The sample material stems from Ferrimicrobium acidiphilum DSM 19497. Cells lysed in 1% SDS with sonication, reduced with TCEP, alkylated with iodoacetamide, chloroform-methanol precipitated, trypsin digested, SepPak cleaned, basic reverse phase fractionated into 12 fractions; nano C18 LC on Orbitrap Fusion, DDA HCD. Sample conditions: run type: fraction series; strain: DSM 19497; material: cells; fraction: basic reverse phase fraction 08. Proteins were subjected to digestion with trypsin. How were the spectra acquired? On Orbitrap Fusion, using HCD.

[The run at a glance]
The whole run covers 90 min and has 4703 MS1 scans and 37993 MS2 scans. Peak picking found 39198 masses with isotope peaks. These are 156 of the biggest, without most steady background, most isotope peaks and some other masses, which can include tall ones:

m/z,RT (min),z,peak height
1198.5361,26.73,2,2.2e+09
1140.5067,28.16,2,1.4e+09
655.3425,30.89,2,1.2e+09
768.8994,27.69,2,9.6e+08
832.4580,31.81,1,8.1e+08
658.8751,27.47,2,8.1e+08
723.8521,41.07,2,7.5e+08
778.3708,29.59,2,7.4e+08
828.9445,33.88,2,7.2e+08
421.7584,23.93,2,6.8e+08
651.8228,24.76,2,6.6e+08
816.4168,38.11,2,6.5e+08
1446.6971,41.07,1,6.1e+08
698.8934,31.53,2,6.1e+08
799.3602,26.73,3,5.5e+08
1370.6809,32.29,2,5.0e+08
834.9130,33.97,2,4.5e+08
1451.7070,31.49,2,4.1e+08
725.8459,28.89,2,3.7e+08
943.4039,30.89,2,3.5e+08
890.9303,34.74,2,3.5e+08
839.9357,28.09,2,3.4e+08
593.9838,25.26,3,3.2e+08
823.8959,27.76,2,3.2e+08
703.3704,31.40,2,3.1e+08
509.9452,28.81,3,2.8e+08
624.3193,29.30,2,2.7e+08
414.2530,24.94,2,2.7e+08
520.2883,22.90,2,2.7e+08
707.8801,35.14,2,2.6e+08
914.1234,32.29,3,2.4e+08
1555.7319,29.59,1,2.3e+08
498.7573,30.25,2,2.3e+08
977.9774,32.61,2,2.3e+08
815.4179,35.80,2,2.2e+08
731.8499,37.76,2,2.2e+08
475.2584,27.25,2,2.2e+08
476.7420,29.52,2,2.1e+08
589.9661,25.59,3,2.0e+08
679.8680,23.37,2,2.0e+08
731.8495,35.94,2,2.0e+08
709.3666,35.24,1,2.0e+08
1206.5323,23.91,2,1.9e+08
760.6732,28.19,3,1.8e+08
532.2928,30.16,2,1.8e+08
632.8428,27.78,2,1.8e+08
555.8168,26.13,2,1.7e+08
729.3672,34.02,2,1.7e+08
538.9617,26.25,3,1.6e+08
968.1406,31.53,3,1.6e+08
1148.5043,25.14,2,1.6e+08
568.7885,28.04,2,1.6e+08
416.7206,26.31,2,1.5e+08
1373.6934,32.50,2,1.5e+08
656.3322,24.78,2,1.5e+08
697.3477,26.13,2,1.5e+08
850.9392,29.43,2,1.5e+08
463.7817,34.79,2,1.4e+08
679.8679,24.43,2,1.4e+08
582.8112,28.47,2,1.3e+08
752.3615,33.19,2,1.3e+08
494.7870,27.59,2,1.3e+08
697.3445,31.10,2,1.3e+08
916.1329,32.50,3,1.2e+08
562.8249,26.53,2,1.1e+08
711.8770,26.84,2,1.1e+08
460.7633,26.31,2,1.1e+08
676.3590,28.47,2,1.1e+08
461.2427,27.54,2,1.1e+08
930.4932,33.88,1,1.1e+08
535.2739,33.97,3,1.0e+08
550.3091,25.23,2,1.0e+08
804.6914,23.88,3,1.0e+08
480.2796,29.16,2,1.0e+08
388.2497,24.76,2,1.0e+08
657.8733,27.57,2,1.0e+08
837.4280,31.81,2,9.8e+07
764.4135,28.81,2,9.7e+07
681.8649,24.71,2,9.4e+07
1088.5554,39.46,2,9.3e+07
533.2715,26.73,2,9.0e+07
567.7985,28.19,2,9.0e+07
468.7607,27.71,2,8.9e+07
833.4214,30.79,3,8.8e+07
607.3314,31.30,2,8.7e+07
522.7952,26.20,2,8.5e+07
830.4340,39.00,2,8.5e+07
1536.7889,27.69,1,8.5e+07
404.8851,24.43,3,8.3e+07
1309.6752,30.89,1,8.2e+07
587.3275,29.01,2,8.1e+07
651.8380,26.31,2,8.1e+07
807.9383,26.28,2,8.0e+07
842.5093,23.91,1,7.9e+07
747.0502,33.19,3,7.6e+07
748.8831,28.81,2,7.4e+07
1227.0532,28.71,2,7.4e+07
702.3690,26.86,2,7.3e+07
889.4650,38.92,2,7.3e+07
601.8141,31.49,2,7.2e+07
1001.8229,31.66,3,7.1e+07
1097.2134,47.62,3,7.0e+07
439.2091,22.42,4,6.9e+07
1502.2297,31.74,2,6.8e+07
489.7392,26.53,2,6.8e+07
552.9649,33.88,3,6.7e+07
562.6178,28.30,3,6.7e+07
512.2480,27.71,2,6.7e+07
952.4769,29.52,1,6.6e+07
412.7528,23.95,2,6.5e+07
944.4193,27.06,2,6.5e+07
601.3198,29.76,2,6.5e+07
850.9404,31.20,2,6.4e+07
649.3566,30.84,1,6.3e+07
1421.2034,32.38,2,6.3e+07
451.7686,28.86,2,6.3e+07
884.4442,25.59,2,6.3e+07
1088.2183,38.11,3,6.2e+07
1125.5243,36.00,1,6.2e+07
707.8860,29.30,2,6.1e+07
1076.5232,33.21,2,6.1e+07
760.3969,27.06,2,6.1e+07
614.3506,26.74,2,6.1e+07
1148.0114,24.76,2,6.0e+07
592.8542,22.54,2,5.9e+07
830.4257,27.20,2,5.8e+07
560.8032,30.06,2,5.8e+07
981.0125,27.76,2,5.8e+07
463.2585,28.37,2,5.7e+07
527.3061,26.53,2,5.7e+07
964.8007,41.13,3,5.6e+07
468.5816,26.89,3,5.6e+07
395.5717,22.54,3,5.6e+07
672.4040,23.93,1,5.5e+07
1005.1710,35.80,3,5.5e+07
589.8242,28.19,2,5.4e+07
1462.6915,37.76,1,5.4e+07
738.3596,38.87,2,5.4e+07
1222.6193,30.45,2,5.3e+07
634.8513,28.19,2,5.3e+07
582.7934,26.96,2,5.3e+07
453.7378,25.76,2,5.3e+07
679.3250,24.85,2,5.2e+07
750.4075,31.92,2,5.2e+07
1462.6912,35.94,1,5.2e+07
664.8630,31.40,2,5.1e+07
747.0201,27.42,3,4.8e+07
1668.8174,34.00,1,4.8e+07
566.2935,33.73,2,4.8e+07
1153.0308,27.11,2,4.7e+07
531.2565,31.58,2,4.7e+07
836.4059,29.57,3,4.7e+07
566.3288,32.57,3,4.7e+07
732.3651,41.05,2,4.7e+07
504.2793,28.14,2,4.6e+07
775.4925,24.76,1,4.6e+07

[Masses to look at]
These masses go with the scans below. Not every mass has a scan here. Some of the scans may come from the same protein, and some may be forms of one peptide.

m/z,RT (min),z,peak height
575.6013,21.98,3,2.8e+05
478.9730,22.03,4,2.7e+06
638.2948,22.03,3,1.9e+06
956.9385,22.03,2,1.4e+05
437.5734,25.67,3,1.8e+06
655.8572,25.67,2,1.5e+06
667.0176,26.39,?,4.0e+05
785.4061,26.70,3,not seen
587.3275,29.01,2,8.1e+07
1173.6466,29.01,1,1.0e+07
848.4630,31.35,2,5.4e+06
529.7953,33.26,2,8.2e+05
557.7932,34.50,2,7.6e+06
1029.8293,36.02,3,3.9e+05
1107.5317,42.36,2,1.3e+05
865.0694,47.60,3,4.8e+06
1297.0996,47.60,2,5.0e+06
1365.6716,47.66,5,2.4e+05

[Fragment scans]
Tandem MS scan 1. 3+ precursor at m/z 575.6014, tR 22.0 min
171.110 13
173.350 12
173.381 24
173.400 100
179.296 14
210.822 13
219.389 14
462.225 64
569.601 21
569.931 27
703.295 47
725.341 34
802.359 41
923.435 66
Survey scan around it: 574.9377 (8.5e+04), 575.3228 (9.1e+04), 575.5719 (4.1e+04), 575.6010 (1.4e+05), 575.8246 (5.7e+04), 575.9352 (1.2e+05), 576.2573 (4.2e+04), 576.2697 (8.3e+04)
Fragment ions: 923.435 y7, 462.225 y7^2, 703.295 b6, 802.359 b7, 725.341 y5, 569.931 parent-NH3^3, 569.601 parent-H2O^3
Peptide call: ADNQHHVPTWNYSR
Assignment confidence: 60%
Not ruled out: anything else, 40%
Source protein: Protease synthase and sporulation protein PAI 2 (paiB, A0A0D8FRE6), if the peptide is right

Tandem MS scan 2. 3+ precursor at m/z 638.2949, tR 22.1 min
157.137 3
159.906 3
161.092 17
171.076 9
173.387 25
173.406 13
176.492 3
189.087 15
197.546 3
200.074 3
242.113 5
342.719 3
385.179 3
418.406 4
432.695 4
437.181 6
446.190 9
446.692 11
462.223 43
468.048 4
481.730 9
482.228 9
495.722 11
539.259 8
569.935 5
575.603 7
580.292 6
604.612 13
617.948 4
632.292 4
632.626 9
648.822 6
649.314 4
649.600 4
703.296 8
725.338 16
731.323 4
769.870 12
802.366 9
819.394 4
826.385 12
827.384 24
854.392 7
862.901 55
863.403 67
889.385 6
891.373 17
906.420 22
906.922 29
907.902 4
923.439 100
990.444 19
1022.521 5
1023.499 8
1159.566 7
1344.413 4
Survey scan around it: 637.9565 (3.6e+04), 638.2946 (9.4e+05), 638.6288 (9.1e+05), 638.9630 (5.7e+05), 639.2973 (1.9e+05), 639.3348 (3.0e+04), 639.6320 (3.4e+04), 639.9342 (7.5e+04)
Fragment ions: 923.439 y7, 863.403 y14^2 13C, 862.901 y14^2, 462.223 y7^2, 906.922 y15^2 13C, 827.384 y13^2, 906.420 y15^2, 990.444 b9, 891.373 b8, 161.092 a2, 725.338 y5, 189.087 b2, 604.612 y15^3, 769.870 y12^2, 826.385 y6, 495.722 b9^2, 171.076 b2-H2O, 446.190 b8^2, 632.626 parent-NH3^3, 539.259 y4, 575.603 y14^3, 854.392 y14-NH3^2, 1159.566 y9, 648.822 y10^2, 580.292 y9^2, 437.181 b8-H2O^2, 1022.521 y8, 242.113 b3-H2O, 632.292 parent-H2O^3
Peptide call: TSADNQHHVPTWNYSR
Assignment confidence: 99%
Not ruled out: none close
Source protein: Protease synthase and sporulation protein PAI 2 (paiB, A0A0D8FRE6)

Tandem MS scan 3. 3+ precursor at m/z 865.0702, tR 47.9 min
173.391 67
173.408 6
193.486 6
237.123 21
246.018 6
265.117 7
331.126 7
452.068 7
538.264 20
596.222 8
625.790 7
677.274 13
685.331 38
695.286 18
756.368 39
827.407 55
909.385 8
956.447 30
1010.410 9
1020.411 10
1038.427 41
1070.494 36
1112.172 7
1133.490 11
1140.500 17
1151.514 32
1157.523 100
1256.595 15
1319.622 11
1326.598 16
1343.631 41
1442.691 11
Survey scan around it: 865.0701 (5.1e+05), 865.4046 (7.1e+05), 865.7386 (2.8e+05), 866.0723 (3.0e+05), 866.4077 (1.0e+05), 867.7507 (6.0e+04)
Fragment ions: 1157.523 y10, 827.407 y7, 1343.631 y12, 1038.427 b9, 756.368 y6, 685.331 y5, 1070.494 y9, 1151.514 b10, 956.447 y8, 237.123 a2, 538.264 y4, 695.286 b6, 1140.500 y10-NH3, 1326.598 y12-NH3, 1256.595 y11, 677.274 b6-H2O, 1133.490 b10-H2O, 1442.691 y13, 1020.411 b9-H2O, 909.385 b8, 596.222 b5, 331.126 internal SNE, 265.117 b2
Peptide call: TYDSEVVDEIVSVSNEAAFEYAR
Assignment confidence: 99%
Not ruled out: none close
Source protein: Cysteine synthase (cysK1, A0A0D8FRU4)

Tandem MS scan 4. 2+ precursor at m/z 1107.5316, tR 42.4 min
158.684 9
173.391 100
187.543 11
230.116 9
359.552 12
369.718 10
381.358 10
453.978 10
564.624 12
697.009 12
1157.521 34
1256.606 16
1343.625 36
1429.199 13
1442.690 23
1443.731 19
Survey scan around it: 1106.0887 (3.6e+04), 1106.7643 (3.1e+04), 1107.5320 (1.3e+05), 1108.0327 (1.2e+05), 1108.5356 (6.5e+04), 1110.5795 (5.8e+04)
Compared with scan 3, the neutral mass is about 379.14 Da lighter. Shared peaks include scan 3's y10, y11, y12 and y13.
Fragment ions: 1343.625 y12, 1157.521 y10, 1442.690 y13, 1256.606 y11
Peptide call: SEVVDEIVSVSNEAAFEYAR
Assignment confidence: 60%
Not ruled out: anything else, 40%
Source protein: Cysteine synthase (cysK1, A0A0D8FRU4), if the peptide is right

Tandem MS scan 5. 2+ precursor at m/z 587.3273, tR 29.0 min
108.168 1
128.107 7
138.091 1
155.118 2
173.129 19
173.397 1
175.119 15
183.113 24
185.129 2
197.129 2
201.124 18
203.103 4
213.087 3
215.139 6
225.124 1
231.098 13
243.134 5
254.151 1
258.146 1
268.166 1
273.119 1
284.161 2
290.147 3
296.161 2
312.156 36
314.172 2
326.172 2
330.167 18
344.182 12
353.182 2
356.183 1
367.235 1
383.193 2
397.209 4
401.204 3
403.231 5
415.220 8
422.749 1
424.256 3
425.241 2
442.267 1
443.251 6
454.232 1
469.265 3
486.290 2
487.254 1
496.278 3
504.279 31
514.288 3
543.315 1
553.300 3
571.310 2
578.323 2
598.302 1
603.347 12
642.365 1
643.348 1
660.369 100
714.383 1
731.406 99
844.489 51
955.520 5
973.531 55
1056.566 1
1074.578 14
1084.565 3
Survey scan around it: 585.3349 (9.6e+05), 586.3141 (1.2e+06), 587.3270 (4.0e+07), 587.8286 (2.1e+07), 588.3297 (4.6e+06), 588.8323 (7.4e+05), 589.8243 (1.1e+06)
Fragment ions: 660.369 y6, 731.406 y7, 973.531 y9, 844.489 y8, 312.156 b3-H2O, 504.279 y4, 183.113 b2-H2O, 173.129 a2, 330.167 b3, 201.124 b2, 175.119 y1, 1074.578 y10, 231.098 internal TE, 603.347 y5, 344.182 internal TEL, 415.220 internal TELA, 215.139 internal TI, 443.251 b4, 955.520 y9-H2O, 243.134 internal EL, 403.231 y3, 203.103 internal TE-CO, 213.087 internal TE-H2O, 290.147 y2, 514.288 b5, 553.300 b6-H2O, 496.278 b5-H2O, 425.241 b4-H2O, 326.172 internal TEL-H2O, 578.323 parent-H2O^2, 185.129 internal LA, 571.310 b6, 197.129 internal TI-H2O, 296.161 internal ELA-H2O, 486.290 a5, 314.172 internal ELA, 487.254 y4-NH3, 643.348 y6-NH3, 273.119 y2-NH3, 258.146 internal GVT, 1056.566 y10-H2O, 543.315 a6, 225.124 internal EL-H2O, 714.383 y7-NH3, 642.365 y6-H2O, 422.749 y8^2
Peptide call: VTELAGVTIDR
Assignment confidence: 99%
Not ruled out: none close
Source protein: Large ribosomal subunit protein bL9 (rplI, A0A0D8FVP4)

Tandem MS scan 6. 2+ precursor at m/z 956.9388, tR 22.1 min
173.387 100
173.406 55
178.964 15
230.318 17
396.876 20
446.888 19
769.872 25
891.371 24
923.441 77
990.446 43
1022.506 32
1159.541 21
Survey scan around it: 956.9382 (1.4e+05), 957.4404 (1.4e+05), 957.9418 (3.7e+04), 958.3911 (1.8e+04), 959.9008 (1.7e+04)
Same neutral mass as scan 2, at another charge and at about the same time. Recurring here: scan 2's b8, b9, y7, y8 and y12^2.
Fragment ions: 923.441 y7, 990.446 b9, 1022.506 y8, 769.872 y12^2, 891.371 b8
Peptide call: TSADNQHHVPTWNYSR
Assignment confidence: 60%
Not ruled out: anything else, 40%
Source protein: Protease synthase and sporulation protein PAI 2 (paiB, A0A0D8FRE6), if the peptide is right

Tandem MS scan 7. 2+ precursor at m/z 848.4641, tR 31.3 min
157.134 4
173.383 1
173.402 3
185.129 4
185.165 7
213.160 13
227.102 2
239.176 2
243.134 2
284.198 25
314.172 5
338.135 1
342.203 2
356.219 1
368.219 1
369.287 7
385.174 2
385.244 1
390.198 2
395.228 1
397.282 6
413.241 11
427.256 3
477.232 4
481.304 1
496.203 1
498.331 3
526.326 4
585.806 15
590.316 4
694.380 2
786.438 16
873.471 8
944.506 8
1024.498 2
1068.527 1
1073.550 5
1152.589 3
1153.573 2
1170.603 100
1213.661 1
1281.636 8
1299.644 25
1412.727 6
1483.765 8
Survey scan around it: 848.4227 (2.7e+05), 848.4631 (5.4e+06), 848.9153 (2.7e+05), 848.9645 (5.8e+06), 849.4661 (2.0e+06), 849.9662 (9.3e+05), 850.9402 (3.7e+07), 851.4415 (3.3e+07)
Fragment ions: 1170.603 y12, 1299.644 y13, 284.198 b3, 786.438 y8, 585.806 y12^2, 213.160 b2, 413.241 internal VAIE, 873.471 y9, 1483.765 y15, 944.506 y10, 1281.636 y13-H2O, 185.165 a2, 369.287 a4, 1412.727 y14, 397.282 b4, 314.172 internal AIE, 1073.550 y11, 477.232 y5, 590.316 y6, 185.129 internal AI, 526.326 b5, 157.134 internal AI-CO, 1152.589 y12-H2O, 498.331 a5, 243.134 internal IE, 390.198 y4, 1153.573 y12-NH3, 385.174 internal PEAS, 227.102 internal EP
Peptide call: IVAIEPEASPVLSGGQ(deam)K
Assignment confidence: 95%
Not ruled out: none close
Source protein: Cysteine synthase (cysK1, A0A0D8FRU4)

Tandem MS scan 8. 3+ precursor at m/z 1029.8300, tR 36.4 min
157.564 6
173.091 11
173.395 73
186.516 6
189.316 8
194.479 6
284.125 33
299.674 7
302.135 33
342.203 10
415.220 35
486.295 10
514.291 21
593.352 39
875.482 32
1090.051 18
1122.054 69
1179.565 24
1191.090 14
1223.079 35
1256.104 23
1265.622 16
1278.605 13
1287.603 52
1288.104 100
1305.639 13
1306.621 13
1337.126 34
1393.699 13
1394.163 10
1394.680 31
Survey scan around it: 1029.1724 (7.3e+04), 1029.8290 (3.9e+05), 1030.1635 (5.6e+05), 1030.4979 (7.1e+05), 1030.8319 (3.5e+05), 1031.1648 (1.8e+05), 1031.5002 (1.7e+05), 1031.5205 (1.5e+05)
Fragment ions: 1288.104 y22^2 13C, 1122.054 y19^2, 1287.603 y22^2, 593.352 y5, 1223.079 y21^2, 415.220 b4, 1337.126 y23^2, 284.125 b3-H2O, 302.135 b3, 875.482 y8, 1394.680 y12, 1179.565 y20^2, 514.291 b5, 1090.051 y19-CH4SO^2, 1265.622 y11, 1305.639 b12, 1393.699 y24^2, 1278.605 y22-H2O^2, 173.091 b2, 486.295 a5, 342.203 internal ELV
Peptide call: ATELVESDPTYVM(ox)LQQ(deam)FENPANPAIHR
Assignment confidence: 50%
Not ruled out: ATELVESDPTYVM(ox)LQ(deam)QFENPANPAIHR, 30%; ATELVESDPTYVM(ox)LQQFEN(deam)PANPAIHR, 5%; anything else, 15%
The peaks do not settle the modification site.
Source protein: Cysteine synthase (cysK1, A0A0D8FRU4)

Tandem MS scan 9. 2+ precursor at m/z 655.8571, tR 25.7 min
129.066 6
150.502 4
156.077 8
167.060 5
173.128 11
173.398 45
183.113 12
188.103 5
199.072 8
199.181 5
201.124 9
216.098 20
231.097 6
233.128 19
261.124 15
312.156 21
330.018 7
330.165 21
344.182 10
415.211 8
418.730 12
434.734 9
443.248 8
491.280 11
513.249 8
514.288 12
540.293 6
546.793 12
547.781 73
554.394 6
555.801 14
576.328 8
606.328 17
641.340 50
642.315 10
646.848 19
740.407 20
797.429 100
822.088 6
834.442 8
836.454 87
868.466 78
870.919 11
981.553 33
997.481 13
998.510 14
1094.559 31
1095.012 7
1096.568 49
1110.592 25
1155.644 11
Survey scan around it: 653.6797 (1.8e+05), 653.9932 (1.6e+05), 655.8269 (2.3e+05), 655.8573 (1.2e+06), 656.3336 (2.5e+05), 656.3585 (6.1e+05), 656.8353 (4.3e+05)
Compared with scan 5, this peptide measures about 137.06 Da heavier. Recurring here: that scan's b2, b3, b4 and b5. Moved by the same mass: scan 5's y3 to 540.293 (y4 here), y4 to 641.340 (y5 here), y5 to 740.407 (y6 here), y6 to 797.429 (y7 here), y7 to 868.466 (y8 here).
Fragment ions: 797.429 y7, 868.466 y8, 641.340 y5, 981.553 y9, 1110.592 y10, 330.165 b3, 312.156 b3-H2O, 740.407 y6, 646.848 parent-H2O^2, 606.328 y11^2, 555.801 y10^2, 183.113 b2-H2O, 546.793 y10-H2O^2, 514.288 b5, 173.128 a2, 491.280 y9^2, 1155.644 b11, 344.182 internal TEL, 201.124 b2, 434.734 y8^2, 156.077 y1, 443.248 b4, 540.293 y4, 231.097 internal TE, 129.066 internal AG
Peptide call: VTELAGVTIDRH
Assignment confidence: 99%
Not ruled out: none close
Source protein: Large ribosomal subunit protein bL9 (rplI, A0A0D8FVP4)

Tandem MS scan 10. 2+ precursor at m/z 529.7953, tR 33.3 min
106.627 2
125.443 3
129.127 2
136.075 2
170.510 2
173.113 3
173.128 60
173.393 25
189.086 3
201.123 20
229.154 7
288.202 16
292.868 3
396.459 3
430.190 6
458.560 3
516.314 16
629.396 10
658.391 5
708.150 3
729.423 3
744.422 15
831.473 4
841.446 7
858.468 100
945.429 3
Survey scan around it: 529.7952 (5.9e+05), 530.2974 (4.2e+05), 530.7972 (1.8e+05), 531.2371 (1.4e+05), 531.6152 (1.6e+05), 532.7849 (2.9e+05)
Fragment ions: 858.468 y7, 173.128 a2, 201.123 b2, 516.314 y4, 288.202 y2, 744.422 y6, 629.396 y5, 841.446 y7-NH3, 430.190 b4
Peptide call: TVNDILDLR
Assignment confidence: 99%
Not ruled out: none close
Source protein: DUF3501 family protein (FEAC_15370, A0A0D8FU05)

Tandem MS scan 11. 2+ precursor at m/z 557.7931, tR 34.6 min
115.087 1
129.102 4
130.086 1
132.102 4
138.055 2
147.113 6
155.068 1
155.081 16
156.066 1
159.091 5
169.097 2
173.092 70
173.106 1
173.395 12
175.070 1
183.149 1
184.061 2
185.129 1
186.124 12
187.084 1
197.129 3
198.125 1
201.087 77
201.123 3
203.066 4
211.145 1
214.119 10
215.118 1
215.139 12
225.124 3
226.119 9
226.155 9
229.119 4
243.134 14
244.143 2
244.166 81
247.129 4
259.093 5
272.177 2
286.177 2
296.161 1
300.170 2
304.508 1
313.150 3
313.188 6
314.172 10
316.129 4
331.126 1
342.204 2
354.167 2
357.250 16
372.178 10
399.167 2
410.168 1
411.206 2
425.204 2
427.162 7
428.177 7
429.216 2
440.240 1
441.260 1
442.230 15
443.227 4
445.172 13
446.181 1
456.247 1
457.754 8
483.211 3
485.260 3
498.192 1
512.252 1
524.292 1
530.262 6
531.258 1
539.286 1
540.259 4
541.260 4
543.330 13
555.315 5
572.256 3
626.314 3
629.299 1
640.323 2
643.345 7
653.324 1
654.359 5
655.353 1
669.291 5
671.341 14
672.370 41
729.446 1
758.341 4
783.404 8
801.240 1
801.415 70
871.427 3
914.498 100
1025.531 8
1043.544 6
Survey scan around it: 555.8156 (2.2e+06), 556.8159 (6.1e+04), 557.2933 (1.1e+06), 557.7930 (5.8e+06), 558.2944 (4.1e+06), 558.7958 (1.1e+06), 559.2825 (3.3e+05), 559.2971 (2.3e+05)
Fragment ions: 914.498 y7, 244.166 y2, 201.087 b2, 801.415 y6, 173.092 a2, 672.370 y5, 357.250 y3, 243.134 internal EL, 543.330 y4, 445.172 internal EEW, 215.139 internal EL-CO, 372.178 internal ELE, 314.172 b3, 226.155 y2-H2O, 783.404 y6-H2O, 457.754 y7^2, 1025.531 y8-H2O, 427.162 internal EEW-H2O, 1043.544 y8, 147.113 y1, 259.093 internal EE, 159.091 imm(W), 654.359 y5-H2O, 316.129 internal EW, 129.102 y1-H2O, 758.341 b6, 572.256 b5, 225.124 internal EL-H2O, 871.427 b7, 300.170 internal WL, 425.204 b4-H2O, 272.177 internal WL-CO, 429.216 internal EWL, 354.167 internal ELE-H2O, 411.206 internal EWL-H2O, 286.177 a3, 296.161 b3-H2O, 211.145 internal LP, 655.353 y5-NH3, 183.149 internal LP-CO, 130.086 y1-NH3
Peptide call: AELEEWLPK
Assignment confidence: 99%
Not ruled out: none close
Source protein: DUF3501 family protein (FEAC_15370, A0A0D8FU05)

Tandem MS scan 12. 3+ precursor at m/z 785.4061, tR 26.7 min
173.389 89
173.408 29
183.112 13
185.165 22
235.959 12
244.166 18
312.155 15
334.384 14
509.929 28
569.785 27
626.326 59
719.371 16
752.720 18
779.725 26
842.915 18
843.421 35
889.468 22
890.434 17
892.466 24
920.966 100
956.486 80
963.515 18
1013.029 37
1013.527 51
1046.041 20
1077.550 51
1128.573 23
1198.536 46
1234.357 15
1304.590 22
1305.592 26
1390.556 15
Fragment ions: 920.966 y16^2, 956.486 y17^2, 1013.527 y18^2 13C, 1077.550 y19^2, 1013.029 y18^2, 843.421 y14^2 13C, 779.725 parent-NH3^3, 842.915 y14^2, 312.155 b3-H2O, 183.112 b2-H2O
Peptide call: VTELAGVTIDRHQ(deam)VNM(ox)SEPIK
Assignment confidence: 40%
Not ruled out: VTELAGVTIDRHQVN(deam)M(ox)SEPIK, 25%; VTELAGVTIDRH(ox)Q(deam)VNMSEPIK, 15%; anything else, 20%
The peaks do not settle the modification site.
Source protein: Large ribosomal subunit protein bL9 (rplI, A0A0D8FVP4), if the peptide is right

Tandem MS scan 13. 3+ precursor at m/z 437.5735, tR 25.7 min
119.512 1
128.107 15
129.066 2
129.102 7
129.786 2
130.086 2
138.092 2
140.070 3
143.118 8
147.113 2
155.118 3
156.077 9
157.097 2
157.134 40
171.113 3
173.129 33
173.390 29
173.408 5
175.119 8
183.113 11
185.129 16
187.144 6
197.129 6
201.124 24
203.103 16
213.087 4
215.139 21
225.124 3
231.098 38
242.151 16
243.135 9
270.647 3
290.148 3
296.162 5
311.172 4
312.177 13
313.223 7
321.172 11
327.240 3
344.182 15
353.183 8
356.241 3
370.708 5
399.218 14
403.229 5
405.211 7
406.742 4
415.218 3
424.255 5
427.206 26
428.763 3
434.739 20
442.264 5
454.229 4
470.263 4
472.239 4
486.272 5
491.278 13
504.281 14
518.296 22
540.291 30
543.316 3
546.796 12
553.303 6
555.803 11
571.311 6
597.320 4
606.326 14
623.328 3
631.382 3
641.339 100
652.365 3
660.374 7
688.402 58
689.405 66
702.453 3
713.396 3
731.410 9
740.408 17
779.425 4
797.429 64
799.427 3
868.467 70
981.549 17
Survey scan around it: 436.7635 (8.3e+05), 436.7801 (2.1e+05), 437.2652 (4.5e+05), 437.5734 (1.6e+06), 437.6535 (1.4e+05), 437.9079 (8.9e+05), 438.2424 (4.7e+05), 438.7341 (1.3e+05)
The same neutral mass as scan 9, at another charge and at about the same time. Recurring here: scan 9's y6, y7, y8, y8^2, y9, y9^2, y10^2 and y11^2.
Fragment ions: 641.339 y5, 868.467 y8, 797.429 y7, 157.134 internal LA-CO, 231.098 internal TE, 173.129 a2, 540.291 y4, 427.206 y3, 201.124 b2, 215.139 internal TI, 434.739 y8^2, 981.549 y9, 740.408 y6, 185.129 internal LA, 203.103 internal TE-CO, 242.151 internal LAG, 344.182 internal TEL, 606.326 y11^2, 399.218 y7^2, 491.278 y9^2, 312.177 y2, 546.796 y10-H2O^2, 321.172 y5^2, 555.803 y10^2, 183.113 b2-H2O, 156.077 y1, 243.135 internal EL, 129.102 internal GV-CO, 571.311 b6, 553.303 b6-H2O, 197.129 internal TI-H2O, 187.144 internal TI-CO, 370.708 y6^2, 486.272 internal TIDR, 213.087 internal TE-H2O, 597.320 y11-H2O^2, 779.425 y7-H2O, 415.218 internal TELA, 270.647 y4^2, 623.328 y5-H2O, 225.124 internal EL-H2O, 543.316 a6, 652.365 b7-H2O, 157.097 internal GV, 129.066 internal AG
Peptide call: VTELAGVTIDRH
Assignment confidence: 99%
Not ruled out: none close
Source protein: Large ribosomal subunit protein bL9 (rplI, A0A0D8FVP4)

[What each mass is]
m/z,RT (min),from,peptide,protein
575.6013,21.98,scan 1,ADNQHHVPTWNYSR (uncertain),"paiB, if the peptide is right"
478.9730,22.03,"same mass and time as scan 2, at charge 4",TSADNQHHVPTWNYSR,paiB
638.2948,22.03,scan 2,TSADNQHHVPTWNYSR,paiB
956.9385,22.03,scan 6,TSADNQHHVPTWNYSR (uncertain),"paiB, if the peptide is right"
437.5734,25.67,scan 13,VTELAGVTIDRH,rplI
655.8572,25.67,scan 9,VTELAGVTIDRH,rplI
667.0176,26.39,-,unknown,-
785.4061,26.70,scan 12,VTELAGVTIDRHQ(deam)VNM(ox)SEPIK (only a guess),"rplI, if the peptide is right"
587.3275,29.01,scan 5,VTELAGVTIDR,rplI
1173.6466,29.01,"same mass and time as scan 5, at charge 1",VTELAGVTIDR,rplI
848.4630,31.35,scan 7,IVAIEPEASPVLSGGQ(deam)K,cysK1
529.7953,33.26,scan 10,TVNDILDLR,DUF3501 family protein (A0A0D8FU05)
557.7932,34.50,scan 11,AELEEWLPK,DUF3501 family protein (A0A0D8FU05)
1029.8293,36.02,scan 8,ATELVESDPTYVM(ox)LQQ(deam)FENPANPAIHR (site uncertain),cysK1
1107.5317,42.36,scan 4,SEVVDEIVSVSNEAAFEYAR (uncertain),"cysK1, if the peptide is right"
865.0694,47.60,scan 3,TYDSEVVDEIVSVSNEAAFEYAR,cysK1
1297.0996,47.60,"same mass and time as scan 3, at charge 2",TYDSEVVDEIVSVSNEAAFEYAR,cysK1
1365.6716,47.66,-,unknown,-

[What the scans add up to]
- Scans 3, 7 and 8: 3 peptides of Cysteine synthase (cysK1, A0A0D8FRU4). These scans cover residues 129-155, 199-215 and 231-253 of its 310 residues. Scan 4 may belong here too.
- Scans 5, 9 and 13: 2 peptides of Large ribosomal subunit protein bL9 (rplI, A0A0D8FVP4). These scans cover residues 102-113 of its 149 residues. Scan 12 may belong here too.
- Scans 10 and 11: 2 peptides of DUF3501 family protein (FEAC_15370, A0A0D8FU05). These scans cover residues 6-14 and 100-108 of its 196 residues.